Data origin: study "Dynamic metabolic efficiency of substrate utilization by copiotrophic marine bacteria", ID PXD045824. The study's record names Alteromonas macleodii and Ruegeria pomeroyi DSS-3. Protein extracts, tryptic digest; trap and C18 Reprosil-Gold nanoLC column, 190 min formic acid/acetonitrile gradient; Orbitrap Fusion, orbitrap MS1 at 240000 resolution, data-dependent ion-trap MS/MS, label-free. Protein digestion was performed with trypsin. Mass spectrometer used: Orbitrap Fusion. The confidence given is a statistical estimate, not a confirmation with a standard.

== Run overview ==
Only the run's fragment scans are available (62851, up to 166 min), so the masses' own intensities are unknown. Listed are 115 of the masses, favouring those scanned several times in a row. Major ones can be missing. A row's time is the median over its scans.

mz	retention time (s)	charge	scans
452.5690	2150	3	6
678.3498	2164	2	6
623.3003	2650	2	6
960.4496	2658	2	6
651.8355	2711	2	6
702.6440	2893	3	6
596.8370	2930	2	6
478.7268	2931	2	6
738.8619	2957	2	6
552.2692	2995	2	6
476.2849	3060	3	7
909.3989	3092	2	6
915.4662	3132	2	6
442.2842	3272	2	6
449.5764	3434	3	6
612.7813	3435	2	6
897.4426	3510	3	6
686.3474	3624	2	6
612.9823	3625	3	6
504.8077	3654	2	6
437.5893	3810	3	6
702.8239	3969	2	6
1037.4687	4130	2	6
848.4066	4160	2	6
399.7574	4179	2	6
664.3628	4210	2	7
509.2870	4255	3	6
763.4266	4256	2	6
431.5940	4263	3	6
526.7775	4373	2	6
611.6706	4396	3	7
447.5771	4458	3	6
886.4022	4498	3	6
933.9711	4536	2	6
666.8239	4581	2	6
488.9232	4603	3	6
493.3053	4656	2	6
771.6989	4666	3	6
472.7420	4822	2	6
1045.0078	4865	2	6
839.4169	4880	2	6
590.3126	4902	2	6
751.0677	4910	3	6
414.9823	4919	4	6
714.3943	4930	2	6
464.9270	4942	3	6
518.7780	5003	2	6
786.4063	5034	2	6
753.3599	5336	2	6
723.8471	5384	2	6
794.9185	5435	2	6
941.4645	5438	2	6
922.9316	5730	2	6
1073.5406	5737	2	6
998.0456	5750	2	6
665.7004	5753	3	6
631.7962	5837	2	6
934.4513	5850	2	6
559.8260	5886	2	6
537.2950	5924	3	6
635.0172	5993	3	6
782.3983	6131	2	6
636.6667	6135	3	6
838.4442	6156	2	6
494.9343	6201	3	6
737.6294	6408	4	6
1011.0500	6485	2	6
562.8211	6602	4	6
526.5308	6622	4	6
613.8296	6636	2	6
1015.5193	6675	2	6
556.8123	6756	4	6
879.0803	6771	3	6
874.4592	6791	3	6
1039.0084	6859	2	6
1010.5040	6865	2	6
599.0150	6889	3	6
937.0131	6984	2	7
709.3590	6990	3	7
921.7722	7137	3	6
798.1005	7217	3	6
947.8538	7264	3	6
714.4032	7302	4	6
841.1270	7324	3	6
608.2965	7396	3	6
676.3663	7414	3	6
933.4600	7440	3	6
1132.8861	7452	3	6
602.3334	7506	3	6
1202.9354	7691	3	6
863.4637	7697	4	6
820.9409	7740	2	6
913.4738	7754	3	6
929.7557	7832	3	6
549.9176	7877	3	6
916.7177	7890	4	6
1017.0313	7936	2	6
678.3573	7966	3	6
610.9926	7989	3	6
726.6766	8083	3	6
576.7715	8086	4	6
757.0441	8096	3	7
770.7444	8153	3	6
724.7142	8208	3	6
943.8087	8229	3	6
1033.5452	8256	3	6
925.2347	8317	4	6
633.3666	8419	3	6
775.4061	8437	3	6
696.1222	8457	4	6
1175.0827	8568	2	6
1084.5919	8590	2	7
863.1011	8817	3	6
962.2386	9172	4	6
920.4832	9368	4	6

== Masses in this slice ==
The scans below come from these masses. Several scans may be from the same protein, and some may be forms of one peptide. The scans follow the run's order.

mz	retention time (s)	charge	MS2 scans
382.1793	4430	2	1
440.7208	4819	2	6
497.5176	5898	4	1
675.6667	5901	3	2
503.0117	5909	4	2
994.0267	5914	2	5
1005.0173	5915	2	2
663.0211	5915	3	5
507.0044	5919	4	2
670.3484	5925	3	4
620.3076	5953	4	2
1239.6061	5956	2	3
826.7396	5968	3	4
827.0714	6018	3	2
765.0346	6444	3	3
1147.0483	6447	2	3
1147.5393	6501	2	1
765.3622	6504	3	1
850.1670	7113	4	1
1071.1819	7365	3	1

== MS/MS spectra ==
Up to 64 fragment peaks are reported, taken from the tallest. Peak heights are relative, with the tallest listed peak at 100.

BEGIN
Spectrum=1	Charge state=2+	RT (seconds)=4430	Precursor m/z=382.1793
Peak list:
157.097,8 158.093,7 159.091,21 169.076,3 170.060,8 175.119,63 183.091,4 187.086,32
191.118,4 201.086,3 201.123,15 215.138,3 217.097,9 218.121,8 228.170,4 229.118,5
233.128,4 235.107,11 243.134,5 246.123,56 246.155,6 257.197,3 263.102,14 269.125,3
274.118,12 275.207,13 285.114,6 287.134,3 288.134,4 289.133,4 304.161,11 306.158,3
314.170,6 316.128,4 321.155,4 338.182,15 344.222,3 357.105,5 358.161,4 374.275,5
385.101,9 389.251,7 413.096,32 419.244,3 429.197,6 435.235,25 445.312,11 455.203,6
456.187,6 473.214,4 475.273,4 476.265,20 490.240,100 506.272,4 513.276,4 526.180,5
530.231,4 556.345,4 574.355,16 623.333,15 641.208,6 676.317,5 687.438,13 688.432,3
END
Labelled peaks: no ion series assigned
Proposed peptide: no confident match

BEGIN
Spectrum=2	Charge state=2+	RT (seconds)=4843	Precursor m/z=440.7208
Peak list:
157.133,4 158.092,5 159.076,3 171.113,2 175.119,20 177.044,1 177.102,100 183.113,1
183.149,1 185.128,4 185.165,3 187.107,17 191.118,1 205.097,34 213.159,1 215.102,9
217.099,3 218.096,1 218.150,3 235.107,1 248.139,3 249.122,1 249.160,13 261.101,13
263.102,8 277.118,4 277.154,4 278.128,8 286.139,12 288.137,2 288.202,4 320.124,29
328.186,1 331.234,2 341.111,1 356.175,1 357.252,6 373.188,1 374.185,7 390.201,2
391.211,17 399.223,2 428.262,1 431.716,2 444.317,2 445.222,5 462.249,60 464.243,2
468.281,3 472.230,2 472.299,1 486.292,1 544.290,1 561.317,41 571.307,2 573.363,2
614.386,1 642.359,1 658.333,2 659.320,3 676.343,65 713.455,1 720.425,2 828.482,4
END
Labelled peaks: y1 at 175.119, y2 at 278.128, y3 at 391.211, y4 at 462.249, y5 at 561.317, y6 at 676.343, b2 at 205.097, b3 at 320.124, y1-NH3 at 158.092, y2-NH3 at 261.101, y3-NH3 at 374.185, y4-NH3 at 445.222, y5-NH3 at 544.290, y6-H2O at 658.333, y6-NH3 at 659.320, a2 at 177.102, prec-H2O 2+ at 431.716, int(AL-CO) at 157.133, int(VA) at 171.113, int(AL) at 185.128, int(DV-CO) at 187.107, int(DV) at 215.102, int(LC) at 217.099, int(FD-CO) at 235.107, int(FD) at 263.102, int(DVA) at 286.139, int(ALC) at 288.137, int(DVAL) at 399.223
Proposed peptide: GFDVALCR
Conf.: confident, 99%
Alternative assignments: none

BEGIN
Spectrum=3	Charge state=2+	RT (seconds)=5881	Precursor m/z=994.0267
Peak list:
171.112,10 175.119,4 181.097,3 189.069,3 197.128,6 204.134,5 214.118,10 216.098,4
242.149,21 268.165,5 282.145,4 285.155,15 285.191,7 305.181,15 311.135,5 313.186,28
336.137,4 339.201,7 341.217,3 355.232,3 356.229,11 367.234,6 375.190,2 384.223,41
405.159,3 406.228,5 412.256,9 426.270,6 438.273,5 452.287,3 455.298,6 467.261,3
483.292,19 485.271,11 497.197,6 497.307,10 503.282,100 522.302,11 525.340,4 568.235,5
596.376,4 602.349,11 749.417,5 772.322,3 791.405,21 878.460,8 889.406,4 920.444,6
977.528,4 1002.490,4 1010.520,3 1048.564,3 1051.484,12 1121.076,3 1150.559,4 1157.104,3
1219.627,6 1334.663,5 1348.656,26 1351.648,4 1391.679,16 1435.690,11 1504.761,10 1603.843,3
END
Labelled peaks: y2 at 204.134, y3 at 305.181, y4 at 406.228, y5 at 503.282, y6 at 602.349, y7 at 749.417, y8 at 878.460, y9 at 977.528, y10 at 1048.564, y12 at 1219.627, y13 at 1334.663, y14 at 1391.679, y15 at 1504.761, y16 at 1603.843, b2 at 171.112, b3 at 242.149, b4 at 313.186, b5 at 384.223, b6 at 483.292, b7 at 596.376, b12 at 1010.520, y5-H2O at 485.271, a4 at 285.191, a5 at 356.229, a6 at 455.298, int(VP) at 197.128, int(AAA) at 214.118, int(NAV) at 285.155, int(AVLG) at 341.217, int(AAVL) at 355.232
Proposed peptide: AVAAAVLGDGNAVEFVPTTGK
Conf.: confident, 99%
Alternative assignments: none
Probable second peptide in the scan: MGFSQSPTVMEPGDYAIR/2 at m/z 993.46, with y1 at 175.119, b2 at 189.069, b3 at 336.137, y4 at 522.302, y7 at 791.405, y8 at 920.444, y9 at 1051.484, y10 at 1150.559, y12 at 1348.656, y13 at 1435.690

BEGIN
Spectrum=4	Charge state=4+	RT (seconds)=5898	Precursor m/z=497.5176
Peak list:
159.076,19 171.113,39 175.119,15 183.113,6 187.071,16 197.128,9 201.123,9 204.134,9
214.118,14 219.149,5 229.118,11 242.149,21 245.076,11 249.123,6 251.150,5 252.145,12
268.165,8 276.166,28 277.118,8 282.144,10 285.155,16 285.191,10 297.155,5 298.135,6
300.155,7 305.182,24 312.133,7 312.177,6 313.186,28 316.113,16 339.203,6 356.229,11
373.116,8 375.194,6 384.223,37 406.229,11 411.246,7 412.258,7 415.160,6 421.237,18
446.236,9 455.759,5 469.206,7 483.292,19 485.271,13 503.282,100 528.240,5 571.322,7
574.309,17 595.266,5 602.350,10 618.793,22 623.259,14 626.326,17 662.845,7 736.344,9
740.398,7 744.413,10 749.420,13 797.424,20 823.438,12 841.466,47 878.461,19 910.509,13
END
Same neutral mass as scan 3, at another charge and at about the same time. The peaks in common include that scan's b6, y2, y3, y4, y5, y6, y7 and y8.
Labelled peaks: y2 at 204.134, y3 at 305.182, y4 at 406.229, y5 at 503.282, y5 2+ at 252.145, y6 at 602.350, y7 at 749.420, y8 at 878.461, b2 at 171.113, b3 at 242.149, b4 at 313.186, b5 at 384.223, b6 at 483.292, y5-H2O at 485.271, a4 at 285.191, a5 at 356.229, int(AAA) at 214.118, int(NAV) at 285.155
Proposed peptide: AVAAAVLGDGNAVEFVPTTGK
Conf.: confident, 99%
Alternative assignments: none
Probable second peptide in the scan: GELDPDC[Carbamidomethyl]IHLPGIYVHR/4 at m/z 498.50, with y1 at 175.119, b2 at 187.071, b3 at 300.155, y2 at 312.177, y3 at 411.246, y4 at 574.309, y6 at 744.413, y7 at 841.466

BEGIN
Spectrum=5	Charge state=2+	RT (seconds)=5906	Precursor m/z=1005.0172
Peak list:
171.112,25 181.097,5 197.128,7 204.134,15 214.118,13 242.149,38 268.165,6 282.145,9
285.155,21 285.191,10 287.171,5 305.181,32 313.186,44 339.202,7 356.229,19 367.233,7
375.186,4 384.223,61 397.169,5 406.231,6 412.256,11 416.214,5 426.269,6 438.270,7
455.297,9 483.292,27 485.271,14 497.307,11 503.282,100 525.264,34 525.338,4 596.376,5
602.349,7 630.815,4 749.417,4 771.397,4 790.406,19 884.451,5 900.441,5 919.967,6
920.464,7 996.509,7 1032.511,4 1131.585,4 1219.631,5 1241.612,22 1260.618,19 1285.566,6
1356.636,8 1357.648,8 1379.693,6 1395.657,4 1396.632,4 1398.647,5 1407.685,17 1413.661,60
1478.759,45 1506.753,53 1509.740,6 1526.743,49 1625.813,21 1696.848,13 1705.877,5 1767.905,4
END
Labelled peaks: no ion series assigned
Proposed peptide: unknown

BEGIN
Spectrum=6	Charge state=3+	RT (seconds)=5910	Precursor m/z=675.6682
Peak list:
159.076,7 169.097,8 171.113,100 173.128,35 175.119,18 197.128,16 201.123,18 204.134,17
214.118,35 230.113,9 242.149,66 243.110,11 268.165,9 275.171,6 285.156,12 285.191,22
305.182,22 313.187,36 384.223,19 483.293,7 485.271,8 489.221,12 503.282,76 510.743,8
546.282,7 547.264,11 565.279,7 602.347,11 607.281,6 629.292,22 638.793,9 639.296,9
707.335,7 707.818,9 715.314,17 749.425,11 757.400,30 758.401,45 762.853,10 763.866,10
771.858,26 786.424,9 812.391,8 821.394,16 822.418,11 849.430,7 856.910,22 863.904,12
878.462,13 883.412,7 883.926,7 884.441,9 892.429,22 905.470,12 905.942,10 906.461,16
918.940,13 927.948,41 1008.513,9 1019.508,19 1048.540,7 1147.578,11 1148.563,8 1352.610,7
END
Against scan 4, the neutral mass is about 37.94 Da heavier. Recurring here: scan 4's b5, b6, y2, y3, y5, y6, y7 and y8.
Labelled peaks: y2 at 204.134, y3 at 305.182, y5 at 503.282, y6 at 602.347, y7 at 749.425, y8 at 878.462, y14 2+ at 715.314, y15 2+ at 771.858, y16 2+ at 821.394, y17 2+ at 856.910, y18 2+ at 892.429, y19 2+ at 927.948, b2 at 171.113, b3 at 242.149, b4 at 313.187, b5 at 384.223, b6 at 483.293, y5-H2O at 485.271, y15-H2O 2+ at 762.853, y16-H2O 2+ at 812.391, y19-H2O 2+ at 918.940, a4 at 285.191, int(TG) at 159.076, int(VP) at 197.128, int(AAA) at 214.118, int(GNA) at 243.110, int(NAV) at 285.156
Proposed peptide: AVAAAVLGDGNAVEFVPTTGK with a calcium ion in place of two protons (+37.947 Da) (unlocalised)
Conf.: probable, 90%
Alternative assignments: none

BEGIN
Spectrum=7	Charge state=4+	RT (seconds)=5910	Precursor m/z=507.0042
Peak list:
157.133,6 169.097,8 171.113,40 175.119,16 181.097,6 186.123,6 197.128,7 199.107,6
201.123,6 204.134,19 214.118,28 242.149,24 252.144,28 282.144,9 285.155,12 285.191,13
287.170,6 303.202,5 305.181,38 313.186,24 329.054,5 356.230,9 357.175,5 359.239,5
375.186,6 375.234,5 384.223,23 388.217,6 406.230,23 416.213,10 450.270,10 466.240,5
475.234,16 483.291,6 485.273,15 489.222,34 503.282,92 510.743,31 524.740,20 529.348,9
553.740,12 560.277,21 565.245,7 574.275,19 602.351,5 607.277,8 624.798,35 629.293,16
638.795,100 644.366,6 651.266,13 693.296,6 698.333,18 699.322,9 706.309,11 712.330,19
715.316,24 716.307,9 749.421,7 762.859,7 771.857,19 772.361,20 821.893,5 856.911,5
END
Same neutral mass as scan 6, in a different charge state and at about the same time. The peaks in common include that scan's y2, y3, y5, y6, y7, y14 2+, y15 2+ and y17 2+.
Labelled peaks: y2 at 204.134, y3 at 305.181, y4 at 406.230, y5 at 503.282, y5 2+ at 252.144, y6 at 602.351, y7 at 749.421, y14 2+ at 715.316, y15 2+ at 771.857, y17 2+ at 856.911, b2 at 171.113, b3 at 242.149, b4 at 313.186, b5 at 384.223, b6 at 483.291, y2-H2O at 186.123, y3-H2O at 287.170, y4-H2O at 388.217, y5-H2O at 485.273, y14-H2O 2+ at 706.309, y15-H2O 2+ at 762.859, a4 at 285.191, a5 at 356.230, int(PT-H2O) at 181.097, int(VP) at 197.128, int(PT) at 199.107, int(AAA) at 214.118, int(NAV) at 285.155, int(PTTG) at 357.175, y15 2+ isotope at 772.361
Proposed peptide: AVAAAVLGDGNAVEFVPTTGK with a calcium ion in place of two protons (+37.947 Da) (unlocalised)
Conf.: probable, 90%
Alternative assignments: none

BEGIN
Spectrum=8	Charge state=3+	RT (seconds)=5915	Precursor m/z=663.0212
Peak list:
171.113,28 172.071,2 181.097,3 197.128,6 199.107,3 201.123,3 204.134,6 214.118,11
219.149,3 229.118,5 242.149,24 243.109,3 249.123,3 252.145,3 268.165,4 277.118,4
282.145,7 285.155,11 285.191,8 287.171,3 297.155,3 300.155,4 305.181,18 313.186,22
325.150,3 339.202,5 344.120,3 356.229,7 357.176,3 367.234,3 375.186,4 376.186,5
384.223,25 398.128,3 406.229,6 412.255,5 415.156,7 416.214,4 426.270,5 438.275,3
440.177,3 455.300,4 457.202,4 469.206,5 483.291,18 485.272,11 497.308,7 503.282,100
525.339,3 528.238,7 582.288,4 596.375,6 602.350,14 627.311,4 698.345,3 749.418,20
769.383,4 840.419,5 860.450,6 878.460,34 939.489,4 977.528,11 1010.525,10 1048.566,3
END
The same neutral mass as scan 4, at another charge and at about the same time. Shared peaks include scan 4's y2, y3, y4, y5, y5 2+, y6, y7 and y8.
Labelled peaks: y2 at 204.134, y3 at 305.181, y4 at 406.229, y5 at 503.282, y5 2+ at 252.145, y6 at 602.350, y7 at 749.418, y8 at 878.460, y9 at 977.528, y10 at 1048.566, b2 at 171.113, b3 at 242.149, b4 at 313.186, b5 at 384.223, b6 at 483.291, b7 at 596.375, b11 at 939.489, b12 at 1010.525, y3-H2O at 287.171, y5-H2O at 485.272, y8-H2O at 860.450, a4 at 285.191, a5 at 356.229, a6 at 455.300, int(GN) at 172.071, int(PT-H2O) at 181.097, int(VP) at 197.128, int(PT) at 199.107, int(VE-CO) at 201.123, int(AAA) at 214.118, int(VE) at 229.118, int(GNA) at 243.109, int(EF-CO) at 249.123, int(EF) at 277.118, int(AVE-H2O) at 282.145, int(NAV) at 285.155, int(AVE) at 300.155, int(GDGN) at 344.120, int(PTTG) at 357.176, int(VEF) at 376.186
Proposed peptide: AVAAAVLGDGNAVEFVPTTGK
Conf.: confident, 99%
Alternative assignments: none

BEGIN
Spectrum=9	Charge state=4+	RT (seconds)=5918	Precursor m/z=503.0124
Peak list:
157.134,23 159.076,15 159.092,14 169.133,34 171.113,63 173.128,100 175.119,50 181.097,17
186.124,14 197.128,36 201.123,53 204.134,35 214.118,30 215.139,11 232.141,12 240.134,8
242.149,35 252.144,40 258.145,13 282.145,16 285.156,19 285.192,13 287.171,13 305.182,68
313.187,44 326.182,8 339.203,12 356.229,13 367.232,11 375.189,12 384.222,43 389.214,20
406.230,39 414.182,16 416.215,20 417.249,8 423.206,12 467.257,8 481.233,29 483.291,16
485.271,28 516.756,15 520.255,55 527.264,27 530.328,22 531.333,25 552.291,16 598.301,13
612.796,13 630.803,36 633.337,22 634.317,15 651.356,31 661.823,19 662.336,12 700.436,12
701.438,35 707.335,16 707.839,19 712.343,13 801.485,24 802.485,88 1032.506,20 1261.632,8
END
Compared with scan 8, the neutral mass is about 21.98 Da heavier. Shared peaks include scan 8's b3, b4, b5, b6, y2, y3, y4 and y5 2+. Moved by the same mass: scan 8's b12 to 1032.506.
Labelled peaks: y2 at 204.134, y3 at 305.182, y4 at 406.230, y5 2+ at 252.144, y14 2+ at 707.335, b2 at 171.113, b3 at 242.149, b4 at 313.187, b5 at 384.222, b6 at 483.291, b12 at 1032.506, y2-H2O at 186.124, y3-H2O at 287.171, y5-H2O at 485.271, a4 at 285.192, a5 at 356.229, int(AAA) at 214.118, int(NAV) at 285.156, y14 2+ isotope at 707.839
Proposed peptide: AVAAAVLGDGNAVEFVPTTGK with a sodium ion in place of a proton (+21.982 Da); the site is not settled
Conf.: probable, 90%
Alternative assignments: none

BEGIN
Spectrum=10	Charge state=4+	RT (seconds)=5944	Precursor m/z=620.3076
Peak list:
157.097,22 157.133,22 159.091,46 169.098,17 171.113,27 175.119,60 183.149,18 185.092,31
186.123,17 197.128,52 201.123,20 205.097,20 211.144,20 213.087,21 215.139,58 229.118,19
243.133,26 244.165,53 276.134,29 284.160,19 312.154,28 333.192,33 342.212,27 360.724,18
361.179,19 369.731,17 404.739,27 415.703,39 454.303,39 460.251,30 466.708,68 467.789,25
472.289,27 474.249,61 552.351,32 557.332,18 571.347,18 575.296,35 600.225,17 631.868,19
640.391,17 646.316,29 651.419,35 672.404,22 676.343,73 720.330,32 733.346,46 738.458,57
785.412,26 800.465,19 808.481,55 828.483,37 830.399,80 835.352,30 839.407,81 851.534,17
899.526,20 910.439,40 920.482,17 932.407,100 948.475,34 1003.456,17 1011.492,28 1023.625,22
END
Labelled peaks: y2 at 333.192, y6 at 720.330, y7 at 835.352, y8 at 932.407, y8 2+ at 466.708, y9 at 1003.456, b2 at 186.123, b2-NH3 at 169.098, imm. W at 159.091
Proposed peptide: GKLNC[Carbamidomethyl]GVTTGLVGFAAPDSNGEWK
Conf.: probable, 90%
Alternative assignments: none

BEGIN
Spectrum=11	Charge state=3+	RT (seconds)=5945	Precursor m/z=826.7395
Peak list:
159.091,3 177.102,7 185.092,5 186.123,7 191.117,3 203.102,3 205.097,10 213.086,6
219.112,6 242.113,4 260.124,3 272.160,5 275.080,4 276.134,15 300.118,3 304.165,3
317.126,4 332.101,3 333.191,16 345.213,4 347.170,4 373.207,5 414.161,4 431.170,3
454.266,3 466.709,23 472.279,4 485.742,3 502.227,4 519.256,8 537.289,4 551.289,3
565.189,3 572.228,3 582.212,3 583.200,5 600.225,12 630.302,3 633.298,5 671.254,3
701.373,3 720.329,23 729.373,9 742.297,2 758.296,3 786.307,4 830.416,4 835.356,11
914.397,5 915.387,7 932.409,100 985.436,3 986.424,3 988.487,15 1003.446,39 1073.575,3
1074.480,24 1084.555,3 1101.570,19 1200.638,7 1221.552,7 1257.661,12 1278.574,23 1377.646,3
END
Same neutral mass as scan 10, at another charge and at about the same time. Shared peaks include scan 10's b2, y2, y6, y7, y8, y8 2+ and y9.
Labelled peaks: y2 at 333.191, y4 at 519.256, y5 at 633.298, y6 at 720.329, y7 at 835.356, y8 at 932.409, y8 2+ at 466.709, y9 at 1003.446, y9 2+ at 502.227, y10 at 1074.480, y11 at 1221.552, y12 at 1278.574, y13 at 1377.646, b2 at 186.123, b6 at 630.302, b7 at 729.373, b8 at 830.416, b10 at 988.487, b11 at 1101.570, b11 2+ at 551.289, b12 at 1200.638, b13 at 1257.661, y8-H2O at 914.397, y8-NH3 at 915.387, y9-H2O at 985.436, y9-NH3 at 986.424, b10-H2O 2+ at 485.742, a7 at 701.373, a11 at 1073.575, int(GF-CO) at 177.102, int(PD-CO) at 185.092, int(FA-CO) at 191.117, int(TT) at 203.102, int(GF) at 205.097, int(PD) at 213.086, int(FA) at 219.112, int(TTG-H2O) at 242.113, int(TTG) at 260.124, int(TGL) at 272.160, int(NC[Carbamidomethyl]) at 275.080, int(GFA) at 276.134, int(PDS) at 300.118, int(VGF) at 304.165, int(C[Carbamidomethyl]GV) at 317.126, int(NC[Carbamidomethyl]G) at 332.101, int(GFAA) at 347.170, int(TTGL) at 373.207, int(PDSN) at 414.161, int(NC[Carbamidomethyl]GV) at 431.170, int(PDSNGE) at 600.225, imm. W at 159.091
Proposed peptide: GKLNC[Carbamidomethyl]GVTTGLVGFAAPDSNGEWK
Conf.: confident, 99%
Alternative assignments: none

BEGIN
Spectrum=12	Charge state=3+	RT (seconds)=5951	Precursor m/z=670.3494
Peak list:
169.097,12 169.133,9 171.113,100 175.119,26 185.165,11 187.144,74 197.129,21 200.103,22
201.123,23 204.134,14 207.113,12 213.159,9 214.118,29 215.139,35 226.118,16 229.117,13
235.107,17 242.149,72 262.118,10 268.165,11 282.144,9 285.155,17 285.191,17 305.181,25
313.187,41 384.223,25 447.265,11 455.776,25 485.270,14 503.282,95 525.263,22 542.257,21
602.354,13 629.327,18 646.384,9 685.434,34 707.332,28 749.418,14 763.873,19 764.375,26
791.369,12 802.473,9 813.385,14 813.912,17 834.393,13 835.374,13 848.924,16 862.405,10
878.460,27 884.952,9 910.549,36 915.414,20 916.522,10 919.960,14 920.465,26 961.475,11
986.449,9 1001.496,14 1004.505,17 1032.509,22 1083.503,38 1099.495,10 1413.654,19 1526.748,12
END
Labelled peaks: no ion series assigned
Proposed peptide: unknown

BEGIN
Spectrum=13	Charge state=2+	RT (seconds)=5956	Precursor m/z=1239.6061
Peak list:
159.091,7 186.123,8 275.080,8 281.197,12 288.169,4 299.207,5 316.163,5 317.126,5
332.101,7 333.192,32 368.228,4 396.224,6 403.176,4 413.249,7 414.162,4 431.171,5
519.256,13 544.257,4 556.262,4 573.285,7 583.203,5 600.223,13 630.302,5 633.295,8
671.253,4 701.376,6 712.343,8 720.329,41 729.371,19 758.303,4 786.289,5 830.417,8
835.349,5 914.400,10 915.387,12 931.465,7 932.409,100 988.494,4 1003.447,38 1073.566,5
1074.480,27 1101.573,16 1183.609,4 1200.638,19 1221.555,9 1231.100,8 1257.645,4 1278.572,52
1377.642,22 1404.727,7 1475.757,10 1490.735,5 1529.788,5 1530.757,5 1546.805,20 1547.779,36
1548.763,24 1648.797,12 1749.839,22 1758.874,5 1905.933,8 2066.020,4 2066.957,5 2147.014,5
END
Same neutral mass as scan 11, at another charge and at about the same time. The peaks in common include scan 11's y6, y7, y8, y9, y10, y11, y12 and y13.
Labelled peaks: y2 at 333.192, y4 at 519.256, y5 at 633.295, y6 at 720.329, y7 at 835.349, y8 at 932.409, y9 at 1003.447, y10 at 1074.480, y11 at 1221.555, y12 at 1278.572, y13 at 1377.642, y14 at 1490.735, y16 at 1648.797, y17 at 1749.839, y19 at 1905.933, b2 at 186.123, b3 at 299.207, b4 at 413.249, b5 at 573.285, b6 at 630.302, b7 at 729.371, b8 at 830.417, b9 at 931.465, b10 at 988.494, b11 at 1101.573, b12 at 1200.638, b13 at 1257.645, b14 at 1404.727, b15 at 1475.757, b16 at 1546.805, b18 at 1758.874, y2-NH3 at 316.163, y8-H2O at 914.400, y8-NH3 at 915.387, b3-H2O at 281.197, b4-NH3 at 396.224, b7-NH3 at 712.343, b12-NH3 at 1183.609, b16-NH3 at 1529.788, a7 at 701.376, prec-NH3 2+ at 1231.100, int(NC[Carbamidomethyl]) at 275.080, int(C[Carbamidomethyl]GV) at 317.126, int(NC[Carbamidomethyl]G) at 332.101, int(PDSN) at 414.162, int(NC[Carbamidomethyl]GV) at 431.171, int(PDSNGE) at 600.223, imm. W at 159.091
Proposed peptide: GKLNC[Carbamidomethyl]GVTTGLVGFAAPDSNGEWK
Conf.: confident, 99%
Alternative assignments: none

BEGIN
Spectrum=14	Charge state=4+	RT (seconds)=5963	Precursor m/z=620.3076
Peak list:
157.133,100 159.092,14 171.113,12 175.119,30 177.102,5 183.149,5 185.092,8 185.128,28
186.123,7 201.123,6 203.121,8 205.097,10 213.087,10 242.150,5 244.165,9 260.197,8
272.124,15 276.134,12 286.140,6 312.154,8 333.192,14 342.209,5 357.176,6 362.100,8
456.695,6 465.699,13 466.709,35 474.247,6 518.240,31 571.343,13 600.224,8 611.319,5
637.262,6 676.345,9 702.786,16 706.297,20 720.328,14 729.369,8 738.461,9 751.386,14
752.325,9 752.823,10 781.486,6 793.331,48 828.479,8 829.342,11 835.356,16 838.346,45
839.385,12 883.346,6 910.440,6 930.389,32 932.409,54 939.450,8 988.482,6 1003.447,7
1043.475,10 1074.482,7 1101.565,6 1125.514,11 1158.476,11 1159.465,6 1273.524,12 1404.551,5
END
The same precursor as scan 10 and at about the same time. The peaks in common include that scan's b2, y2, y6, y7, y8, y8 2+ and y9.
Labelled peaks: y2 at 333.192, y6 at 720.328, y7 at 835.356, y8 at 932.409, y8 2+ at 466.709, y9 at 1003.447, y10 at 1074.482, b2 at 186.123, b7 at 729.369, b10 at 988.482, b11 at 1101.565, int(GFA) at 276.134, int(PDSNGE) at 600.224, imm. W at 159.092
Proposed peptide: GKLNC[Carbamidomethyl]GVTTGLVGFAAPDSNGEWK
Conf.: probable, 90%
Alternative assignments: none
Probable second peptide in the scan: AIGDVMDDLHSGMPMDR/3 at m/z 620.61, with y1 at 175.119, b2 at 185.128, b3 at 242.150, b4 at 357.176, y4 at 518.240, y6 at 706.297, y7 at 793.331, y8 at 930.389, y9 at 1043.475, y11 at 1273.524

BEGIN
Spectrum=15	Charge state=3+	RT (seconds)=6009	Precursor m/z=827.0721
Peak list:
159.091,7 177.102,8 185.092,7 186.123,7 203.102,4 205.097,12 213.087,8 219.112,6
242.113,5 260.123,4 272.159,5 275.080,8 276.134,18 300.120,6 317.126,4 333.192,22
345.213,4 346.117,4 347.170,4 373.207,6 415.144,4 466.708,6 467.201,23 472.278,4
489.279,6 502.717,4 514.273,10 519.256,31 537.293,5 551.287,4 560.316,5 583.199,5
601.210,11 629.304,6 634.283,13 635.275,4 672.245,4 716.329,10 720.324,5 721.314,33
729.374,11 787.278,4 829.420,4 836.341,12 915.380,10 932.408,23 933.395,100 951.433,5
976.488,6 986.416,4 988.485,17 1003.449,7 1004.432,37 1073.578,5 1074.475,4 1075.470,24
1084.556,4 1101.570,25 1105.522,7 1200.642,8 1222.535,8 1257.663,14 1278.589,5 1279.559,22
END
Against scan 10, this peptide measures about 0.99 Da heavier. Shared peaks include scan 10's b2 and y2. Shifted by that mass, divided by the ion's charge: scan 10's y6 to 721.314, y7 to 836.341, y8 to 933.395, y8 2+ to 467.201, y9 to 1004.432.
Labelled peaks: y2 at 333.192, y4 at 519.256, y5 at 634.283, y6 at 721.314, y7 at 836.341, y8 at 933.395, y8 2+ at 467.201, y9 at 1004.432, y9 2+ at 502.717, y10 at 1075.470, y11 at 1222.535, y12 at 1279.559, b2 at 186.123, b7 at 729.374, b10 at 988.485, b11 at 1101.570, b11 2+ at 551.287, b12 at 1200.642, b13 at 1257.663, y8-H2O at 915.380, y9-H2O at 986.416, a11 at 1073.578, int(GF-CO) at 177.102, int(PD-CO) at 185.092, int(TT) at 203.102, int(GF) at 205.097, int(PD) at 213.087, int(FA) at 219.112, int(TTG-H2O) at 242.113, int(TTG) at 260.123, int(TGL) at 272.159, int(NC[Carbamidomethyl]) at 275.080, int(GFA) at 276.134, int(PDS) at 300.120, int(C[Carbamidomethyl]GV) at 317.126, int(GFAA) at 347.170, int(TTGL) at 373.207, int(PDSN[Deamidated]) at 415.144, int(PDSN[Deamidated]GE) at 601.210, imm. W at 159.091
Proposed peptide: GKLNC[Carbamidomethyl]GVTTGLVGFAAPDSN[Deamidated]GEWK
Conf.: confident, 99%
Alternative assignments: none

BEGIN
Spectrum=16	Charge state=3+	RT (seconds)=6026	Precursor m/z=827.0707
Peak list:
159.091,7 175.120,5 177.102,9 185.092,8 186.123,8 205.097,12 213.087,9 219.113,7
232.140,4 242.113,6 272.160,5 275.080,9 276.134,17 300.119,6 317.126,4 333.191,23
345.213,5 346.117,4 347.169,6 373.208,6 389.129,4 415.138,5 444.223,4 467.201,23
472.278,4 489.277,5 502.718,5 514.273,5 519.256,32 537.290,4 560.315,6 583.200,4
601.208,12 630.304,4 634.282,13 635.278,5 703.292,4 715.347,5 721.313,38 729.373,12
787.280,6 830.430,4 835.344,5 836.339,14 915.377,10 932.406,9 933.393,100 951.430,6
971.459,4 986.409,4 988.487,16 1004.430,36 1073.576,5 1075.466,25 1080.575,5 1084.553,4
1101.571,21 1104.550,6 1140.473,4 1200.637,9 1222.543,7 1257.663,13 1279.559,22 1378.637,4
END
Same precursor as scan 15 and at about the same time. Shared peaks include that scan's y7, y8, y8 2+, y9, y9 2+, y10, y11 and y12.
Labelled peaks: y2 at 333.191, y4 at 519.256, y5 at 634.282, y6 at 721.313, y7 at 836.339, y8 at 933.393, y8 2+ at 467.201, y9 at 1004.430, y9 2+ at 502.718, y10 at 1075.466, y11 at 1222.543, y12 at 1279.559, y13 at 1378.637, b2 at 186.123, b6 at 630.304, b7 at 729.373, b10 at 988.487, b11 at 1101.571, b12 at 1200.637, b13 at 1257.663, y3-H2O at 444.223, y8-H2O at 915.377, y9-H2O at 986.409, b10-NH3 at 971.459, b11-NH3 at 1084.553, a11 at 1073.576, int(GF-CO) at 177.102, int(PD-CO) at 185.092, int(GF) at 205.097, int(PD) at 213.087, int(FA) at 219.113, int(TGL) at 272.160, int(NC[Carbamidomethyl]) at 275.080, int(GFA) at 276.134, int(PDS) at 300.119, int(C[Carbamidomethyl]GV) at 317.126, int(GFAA) at 347.169, int(TTGL) at 373.208, int(SN[Deamidated]GE) at 389.129, int(PDSN[Deamidated]GE) at 601.208, imm. W at 159.091
Proposed peptide: GKLNC[Carbamidomethyl]GVTTGLVGFAAPDSN[Deamidated]GEWK
Conf.: confident, 99%
Alternative assignments: none

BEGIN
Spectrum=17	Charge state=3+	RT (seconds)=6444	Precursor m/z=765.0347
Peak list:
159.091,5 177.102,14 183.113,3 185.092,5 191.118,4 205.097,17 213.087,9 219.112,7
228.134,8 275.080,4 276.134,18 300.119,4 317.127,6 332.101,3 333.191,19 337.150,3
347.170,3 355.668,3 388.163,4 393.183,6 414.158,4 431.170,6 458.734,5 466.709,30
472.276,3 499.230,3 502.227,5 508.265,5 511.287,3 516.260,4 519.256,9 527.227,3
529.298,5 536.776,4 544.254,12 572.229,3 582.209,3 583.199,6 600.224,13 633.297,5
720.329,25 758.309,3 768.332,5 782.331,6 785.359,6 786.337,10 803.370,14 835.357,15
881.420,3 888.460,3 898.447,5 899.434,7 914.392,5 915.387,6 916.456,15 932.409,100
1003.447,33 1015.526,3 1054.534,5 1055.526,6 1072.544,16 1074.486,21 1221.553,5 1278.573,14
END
Relative to scan 11, this peptide measures about 185.11 Da lighter. Shared peaks include scan 11's y7, y8, y8 2+, y9, y9 2+, y10, y11 and y12. Moved by the same mass: that scan's b7 to 544.254 (b5 here), b10 to 803.370 (b8 here), b11 to 916.456 (b9 here), b12 to 1015.526 (b10 here), b13 to 1072.544 (b11 here).
Labelled peaks: y2 at 333.191, y4 at 519.256, y5 at 633.297, y6 at 720.329, y7 at 835.357, y8 at 932.409, y8 2+ at 466.709, y9 at 1003.447, y9 2+ at 502.227, y10 at 1074.486, y11 at 1221.553, y12 at 1278.573, b2 at 228.134, b3 at 388.163, b5 at 544.254, b8 at 803.370, b9 at 916.456, b10 at 1015.526, b11 at 1072.544, y8-H2O at 914.392, y8-NH3 at 915.387, b5-NH3 at 527.227, b8-H2O at 785.359, b8-NH3 at 786.337, b9-H2O at 898.447, b9-NH3 at 899.434, b11-H2O at 1054.534, b11-NH3 at 1055.526, a5 at 516.260, a9 at 888.460, int(GF-CO) at 177.102, int(PD-CO) at 185.092, int(FA-CO) at 191.118, int(GF) at 205.097, int(PD) at 213.087, int(FA) at 219.112, int(NC[Carbamidomethyl]) at 275.080, int(GFA) at 276.134, int(PDS) at 300.119, int(C[Carbamidomethyl]GV) at 317.127, int(NC[Carbamidomethyl]G) at 332.101, int(GFAA) at 347.170, int(PDSN) at 414.158, int(NC[Carbamidomethyl]GV) at 431.170, int(PDSNGE) at 600.224, imm. W at 159.091
Proposed peptide: LNC[Carbamidomethyl]GVTTGLVGFAAPDSNGEWK
Conf.: confident, 99%
Alternative assignments: none

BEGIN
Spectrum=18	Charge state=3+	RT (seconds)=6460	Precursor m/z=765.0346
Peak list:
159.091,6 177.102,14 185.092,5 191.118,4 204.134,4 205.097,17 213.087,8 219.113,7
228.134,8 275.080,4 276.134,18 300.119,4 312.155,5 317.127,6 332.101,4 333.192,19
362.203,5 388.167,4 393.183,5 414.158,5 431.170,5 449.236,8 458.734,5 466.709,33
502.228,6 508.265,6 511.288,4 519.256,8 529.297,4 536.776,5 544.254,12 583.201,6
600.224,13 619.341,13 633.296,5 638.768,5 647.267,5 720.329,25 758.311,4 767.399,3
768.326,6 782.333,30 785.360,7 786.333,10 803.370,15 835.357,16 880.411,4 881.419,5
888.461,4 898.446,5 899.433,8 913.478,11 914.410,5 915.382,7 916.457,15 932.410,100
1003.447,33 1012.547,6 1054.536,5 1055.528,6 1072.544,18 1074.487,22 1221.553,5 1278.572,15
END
The same precursor as scan 17 and at about the same time. Recurring here: that scan's y7, y8, y8 2+, y9, y9 2+, y10, y11 and y12.
Labelled peaks: y2 at 333.192, y4 at 519.256, y5 at 633.296, y6 at 720.329, y7 at 835.357, y8 at 932.410, y8 2+ at 466.709, y9 at 1003.447, y9 2+ at 502.228, y10 at 1074.487, y11 at 1221.553, y12 at 1278.572, b2 at 228.134, b3 at 388.167, b5 at 544.254, b8 at 803.370, b9 at 916.457, b11 at 1072.544, y8-NH3 at 915.382, b8-H2O at 785.360, b9-H2O at 898.446, b9-NH3 at 899.433, b11-H2O at 1054.536, a9 at 888.461, int(GF-CO) at 177.102, int(PD-CO) at 185.092, int(FA-CO) at 191.118, int(GF) at 205.097, int(PD) at 213.087, int(FA) at 219.113, int(NC[Carbamidomethyl]) at 275.080, int(GFA) at 276.134, int(PDS) at 300.119, int(C[Carbamidomethyl]GV) at 317.127, int(NC[Carbamidomethyl]G) at 332.101, int(PDSN) at 414.158, int(NC[Carbamidomethyl]GV) at 431.170, int(PDSNGE) at 600.224, imm. W at 159.091
Proposed peptide: LNC[Carbamidomethyl]GVTTGLVGFAAPDSNGEWK
Conf.: confident, 99%
Alternative assignments: none

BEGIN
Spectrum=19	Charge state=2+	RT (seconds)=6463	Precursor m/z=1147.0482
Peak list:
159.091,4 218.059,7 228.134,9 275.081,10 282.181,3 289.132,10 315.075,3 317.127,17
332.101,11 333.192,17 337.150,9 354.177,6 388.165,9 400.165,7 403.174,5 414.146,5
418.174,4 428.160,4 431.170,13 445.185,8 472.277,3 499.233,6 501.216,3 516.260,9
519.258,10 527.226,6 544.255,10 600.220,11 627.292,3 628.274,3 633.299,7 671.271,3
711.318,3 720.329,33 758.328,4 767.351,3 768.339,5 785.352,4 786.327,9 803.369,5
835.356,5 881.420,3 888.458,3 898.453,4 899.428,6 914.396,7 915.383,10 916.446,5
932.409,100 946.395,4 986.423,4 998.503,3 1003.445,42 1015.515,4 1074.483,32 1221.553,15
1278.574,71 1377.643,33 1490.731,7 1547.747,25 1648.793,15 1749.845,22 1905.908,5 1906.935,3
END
Same neutral mass as scan 18, in a different charge state and at about the same time. The peaks in common include that scan's y5, y6, y7, y8, y9, y10, y11 and y12.
Labelled peaks: y2 at 333.192, y4 at 519.258, y5 at 633.299, y6 at 720.329, y7 at 835.356, y8 at 932.409, y9 at 1003.445, y10 at 1074.483, y11 at 1221.553, y12 at 1278.574, y13 at 1377.643, y14 at 1490.731, y15 at 1547.747, y16 at 1648.793, y17 at 1749.845, b2 at 228.134, b3 at 388.165, b4 at 445.185, b5 at 544.255, b8 at 803.369, b9 at 916.446, b10 at 1015.515, y8-H2O at 914.396, y8-NH3 at 915.383, y9-NH3 at 986.423, b4-NH3 at 428.160, b5-NH3 at 527.226, b6-H2O at 627.292, b6-NH3 at 628.274, b8-H2O at 785.352, b9-NH3 at 899.428, b10-NH3 at 998.503, a5 at 516.260, a9 at 888.458, int(C[Carbamidomethyl]G) at 218.059, int(NC[Carbamidomethyl]) at 275.081, int(C[Carbamidomethyl]GV) at 317.127, int(NC[Carbamidomethyl]G) at 332.101, int(C[Carbamidomethyl]GVT) at 418.174, int(NC[Carbamidomethyl]GV) at 431.170, imm. W at 159.091
Proposed peptide: LNC[Carbamidomethyl]GVTTGLVGFAAPDSNGEWK
Conf.: confident, 99%
Alternative assignments: none

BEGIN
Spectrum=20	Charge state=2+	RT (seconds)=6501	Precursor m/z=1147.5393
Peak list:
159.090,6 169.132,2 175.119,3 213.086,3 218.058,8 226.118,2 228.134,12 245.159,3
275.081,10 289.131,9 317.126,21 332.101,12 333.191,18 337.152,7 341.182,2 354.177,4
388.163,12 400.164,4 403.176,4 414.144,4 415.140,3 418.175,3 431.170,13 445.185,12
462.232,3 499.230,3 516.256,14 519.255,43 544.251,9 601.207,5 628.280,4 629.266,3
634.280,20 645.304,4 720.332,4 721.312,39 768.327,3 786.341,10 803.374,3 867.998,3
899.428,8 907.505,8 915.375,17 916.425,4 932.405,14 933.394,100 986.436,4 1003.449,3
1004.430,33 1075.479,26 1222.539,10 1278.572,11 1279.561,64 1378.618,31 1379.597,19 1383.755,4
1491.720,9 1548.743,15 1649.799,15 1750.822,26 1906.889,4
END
Against scan 17, this peptide measures about 0.98 Da heavier. Recurring here: that scan's b2, b3, b5, b8, y2 and y4. Shifted by that mass: that scan's y5 to 634.280, y6 to 721.312, y8 to 933.394, y9 to 1004.430, y10 to 1075.479.
Labelled peaks: y2 at 333.191, y3 at 462.232, y4 at 519.255, y5 at 634.280, y6 at 721.312, y8 at 933.394, y9 at 1004.430, y10 at 1075.479, y11 at 1222.539, y12 at 1279.561, y13 at 1378.618, y14 at 1491.720, y15 at 1548.743, y16 at 1649.799, y17 at 1750.822, y19 at 1906.889, b2 at 228.134, b3 at 388.163, b4 at 445.185, b5 at 544.251, b6 at 645.304, b8 at 803.374, y8-H2O at 915.375, y9-H2O at 986.436, b6-NH3 at 628.280, b8-NH3 at 786.341, b9-NH3 at 899.428, a5 at 516.256, int(PD) at 213.086, int(C[Carbamidomethyl]G) at 218.058, int(NC[Carbamidomethyl]) at 275.081, int(C[Carbamidomethyl]GV) at 317.126, int(NC[Carbamidomethyl]G) at 332.101, int(C[Carbamidomethyl]GVT) at 418.175, int(NC[Carbamidomethyl]GV) at 431.170, int(PDSN[Deamidated]GE) at 601.207, imm. W at 159.090
Proposed peptide: LNC[Carbamidomethyl]GVTTGLVGFAAPDSN[Deamidated]GEWK
Conf.: confident, 99%
Alternative assignments: none

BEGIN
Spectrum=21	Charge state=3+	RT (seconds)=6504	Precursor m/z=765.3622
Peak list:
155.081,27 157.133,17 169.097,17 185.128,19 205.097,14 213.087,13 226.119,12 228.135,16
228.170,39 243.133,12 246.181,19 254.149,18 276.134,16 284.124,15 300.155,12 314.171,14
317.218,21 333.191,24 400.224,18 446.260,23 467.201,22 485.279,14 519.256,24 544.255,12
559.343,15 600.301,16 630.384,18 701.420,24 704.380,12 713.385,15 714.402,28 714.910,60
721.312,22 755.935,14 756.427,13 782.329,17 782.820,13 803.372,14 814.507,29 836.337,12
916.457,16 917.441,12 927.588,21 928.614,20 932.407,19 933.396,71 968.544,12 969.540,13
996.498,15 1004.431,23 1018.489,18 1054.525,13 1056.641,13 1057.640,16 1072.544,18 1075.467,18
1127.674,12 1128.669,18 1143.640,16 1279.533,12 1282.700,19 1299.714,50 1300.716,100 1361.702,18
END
Same neutral mass as scan 20, at another charge and at about the same time. Shared peaks include scan 20's b5, b8, y2, y4, y6, y8, y9 and y10.
Labelled peaks: y2 at 333.191, y4 at 519.256, y6 at 721.312, y7 at 836.337, y8 at 933.396, y8 2+ at 467.201, y9 at 1004.431, y10 at 1075.467, b2 at 228.135, b5 at 544.255, b8 at 803.372, b9 at 916.457, b11 at 1072.544, b11-H2O at 1054.525, int(GFA) at 276.134, int(APD) at 284.124
Proposed peptide: LNC[Carbamidomethyl]GVTTGLVGFAAPDSN[Deamidated]GEWK
Conf.: confident, 98%
Alternative assignments: none

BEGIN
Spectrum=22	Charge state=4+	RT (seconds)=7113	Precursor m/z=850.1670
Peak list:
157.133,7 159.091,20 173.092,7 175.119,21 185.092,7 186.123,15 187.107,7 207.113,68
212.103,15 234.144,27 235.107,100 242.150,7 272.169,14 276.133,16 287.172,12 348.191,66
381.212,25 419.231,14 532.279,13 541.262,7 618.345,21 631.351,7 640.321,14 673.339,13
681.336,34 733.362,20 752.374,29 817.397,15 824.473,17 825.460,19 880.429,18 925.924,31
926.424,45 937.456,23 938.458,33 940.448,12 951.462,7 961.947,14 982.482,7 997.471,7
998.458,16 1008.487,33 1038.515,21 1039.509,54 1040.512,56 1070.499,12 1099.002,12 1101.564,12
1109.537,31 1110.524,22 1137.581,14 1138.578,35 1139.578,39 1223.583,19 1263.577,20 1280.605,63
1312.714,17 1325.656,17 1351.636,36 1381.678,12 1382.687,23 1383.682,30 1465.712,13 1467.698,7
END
Labelled peaks: y1 at 175.119, y5 at 618.345, y6 at 733.362, y7 at 880.429, y8 at 937.456, y16 2+ at 925.924, y19 2+ at 1070.499, y20 2+ at 1099.002, b2 at 186.123, b11 at 1101.564, y25-H2O 2+ at 1325.656, imm. W at 159.091, y16 2+ isotope at 926.424, y8 isotope at 938.458
Proposed peptide: GKLNC[Carbamidomethyl]GVTTGLVGFAAPDSNGEWKGFDVALC[Carbamidomethyl]R via the M+1 peak
Conf.: probable, 90%
Alternative assignments: none

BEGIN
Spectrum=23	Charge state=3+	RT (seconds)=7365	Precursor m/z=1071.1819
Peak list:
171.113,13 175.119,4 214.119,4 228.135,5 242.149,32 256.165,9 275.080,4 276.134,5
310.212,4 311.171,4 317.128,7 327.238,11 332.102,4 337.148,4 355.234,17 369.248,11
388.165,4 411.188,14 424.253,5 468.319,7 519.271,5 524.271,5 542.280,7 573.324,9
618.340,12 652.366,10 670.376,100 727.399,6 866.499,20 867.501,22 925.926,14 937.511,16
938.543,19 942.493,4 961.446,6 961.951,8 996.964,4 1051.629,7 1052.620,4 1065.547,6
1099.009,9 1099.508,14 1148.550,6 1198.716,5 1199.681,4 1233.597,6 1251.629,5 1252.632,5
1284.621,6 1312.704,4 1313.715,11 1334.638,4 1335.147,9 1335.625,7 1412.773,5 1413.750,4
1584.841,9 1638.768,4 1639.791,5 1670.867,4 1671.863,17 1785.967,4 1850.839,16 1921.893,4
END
Relative to scan 17, the neutral mass is about 918.44 Da heavier. Recurring here: scan 17's b2 and b3. Moved by the same mass, divided by the ion's charge: that scan's y2 to 1251.629 (y10 here), y6 to 1638.768 (y14 here), y8 to 1850.839 (y16 here), y8 2+ to 925.926 (y16 2+ here), y9 to 1921.893 (y17 here).
Labelled peaks: y1 at 175.119, y4 at 519.271, y5 at 618.340, y9 at 1065.547, y10 at 1251.629, y14 at 1638.768, y16 at 1850.839, y16 2+ at 925.926, y17 at 1921.893, y17 2+ at 961.446, y18 2+ at 996.964, y20 2+ at 1099.009, y21 2+ at 1148.550, y23 2+ at 1233.597, y25 2+ at 1334.638, b2 at 228.135, b3 at 388.165, y9-H2O 2+ at 524.271, y17 2+ isotope at 961.951, y20 2+ isotope at 1099.508, y10 isotope at 1252.632, y25 2+ isotope at 1335.147
Proposed peptide: LNC[Carbamidomethyl]GVTTGLVGFAAPDSNGEWKGFDVALC[Carbamidomethyl]R
Conf.: confident, 99%
Alternative assignments: none
Probable second peptide in the scan: VAALLSGDVDFIAPVPPTDLK/2 at m/z 1069.59, with b2 at 171.113, b3 at 242.149, b4 at 355.234, b5 at 468.319, y5 at 573.324, y6 at 670.376, b8 at 727.399, y8 at 866.499, y16 at 1670.867

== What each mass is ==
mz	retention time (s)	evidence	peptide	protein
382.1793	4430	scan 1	unassigned	-
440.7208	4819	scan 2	GFDVALCR	Glutamate/glutamine/aspartate/asparagine ABC transporter, periplasmic substrate-binding protein (Q5LW24)
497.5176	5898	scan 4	AVAAAVLGDGNAVEFVPTTGK	Glutamate/glutamine/aspartate/asparagine ABC transporter, periplasmic substrate-binding protein (Q5LW24)
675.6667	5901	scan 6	AVAAAVLGDGNAVEFVPTTGK + a calcium ion in place of two protons (+37.947 Da) (site open)	Glutamate/glutamine/aspartate/asparagine ABC transporter, periplasmic substrate-binding protein (Q5LW24)
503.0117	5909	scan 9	AVAAAVLGDGNAVEFVPTTGK plus a sodium ion in place of a proton (+21.982 Da), site not determined	Glutamate/glutamine/aspartate/asparagine ABC transporter, periplasmic substrate-binding protein (Q5LW24)
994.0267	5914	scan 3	AVAAAVLGDGNAVEFVPTTGK	Glutamate/glutamine/aspartate/asparagine ABC transporter, periplasmic substrate-binding protein (Q5LW24)
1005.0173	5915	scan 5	unassigned	-
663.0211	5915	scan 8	AVAAAVLGDGNAVEFVPTTGK	Glutamate/glutamine/aspartate/asparagine ABC transporter, periplasmic substrate-binding protein (Q5LW24)
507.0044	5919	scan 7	AVAAAVLGDGNAVEFVPTTGK and a calcium ion in place of two protons (+37.947 Da), position not fixed by the fragments	Glutamate/glutamine/aspartate/asparagine ABC transporter, periplasmic substrate-binding protein (Q5LW24)
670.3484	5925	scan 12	unassigned	-
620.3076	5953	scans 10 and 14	GKLNC[Carbamidomethyl]GVTTGLVGFAAPDSNGEWK	Glutamate/glutamine/aspartate/asparagine ABC transporter, periplasmic substrate-binding protein (Q5LW24)
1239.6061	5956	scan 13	GKLNC[Carbamidomethyl]GVTTGLVGFAAPDSNGEWK	Glutamate/glutamine/aspartate/asparagine ABC transporter, periplasmic substrate-binding protein (Q5LW24)
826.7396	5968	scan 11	GKLNC[Carbamidomethyl]GVTTGLVGFAAPDSNGEWK	Glutamate/glutamine/aspartate/asparagine ABC transporter, periplasmic substrate-binding protein (Q5LW24)
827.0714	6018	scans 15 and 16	GKLNC[Carbamidomethyl]GVTTGLVGFAAPDSN[Deamidated]GEWK	Glutamate/glutamine/aspartate/asparagine ABC transporter, periplasmic substrate-binding protein (Q5LW24)
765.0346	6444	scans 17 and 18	LNC[Carbamidomethyl]GVTTGLVGFAAPDSNGEWK	Glutamate/glutamine/aspartate/asparagine ABC transporter, periplasmic substrate-binding protein (Q5LW24)
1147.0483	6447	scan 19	LNC[Carbamidomethyl]GVTTGLVGFAAPDSNGEWK	Glutamate/glutamine/aspartate/asparagine ABC transporter, periplasmic substrate-binding protein (Q5LW24)
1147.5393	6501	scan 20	LNC[Carbamidomethyl]GVTTGLVGFAAPDSN[Deamidated]GEWK	Glutamate/glutamine/aspartate/asparagine ABC transporter, periplasmic substrate-binding protein (Q5LW24)
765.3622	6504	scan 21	LNC[Carbamidomethyl]GVTTGLVGFAAPDSN[Deamidated]GEWK	Glutamate/glutamine/aspartate/asparagine ABC transporter, periplasmic substrate-binding protein (Q5LW24)
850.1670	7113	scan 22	GKLNC[Carbamidomethyl]GVTTGLVGFAAPDSNGEWKGFDVALC[Carbamidomethyl]R via the M+1 peak	Glutamate/glutamine/aspartate/asparagine ABC transporter, periplasmic substrate-binding protein (Q5LW24)
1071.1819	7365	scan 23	LNC[Carbamidomethyl]GVTTGLVGFAAPDSNGEWKGFDVALC[Carbamidomethyl]R	Glutamate/glutamine/aspartate/asparagine ABC transporter, periplasmic substrate-binding protein (Q5LW24)

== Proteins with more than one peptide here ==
- Scans 2, 3, 4, 6, 7, 8, 9, 10, 11, 13, 14, 15, 16, 17, 18, 19, 20, 21, 22 and 23: 6 peptides of Glutamate/glutamine/aspartate/asparagine ABC transporter, periplasmic substrate-binding protein (SPO0519, Q5LW24). These scans cover residues 74-126 of its 380 residues.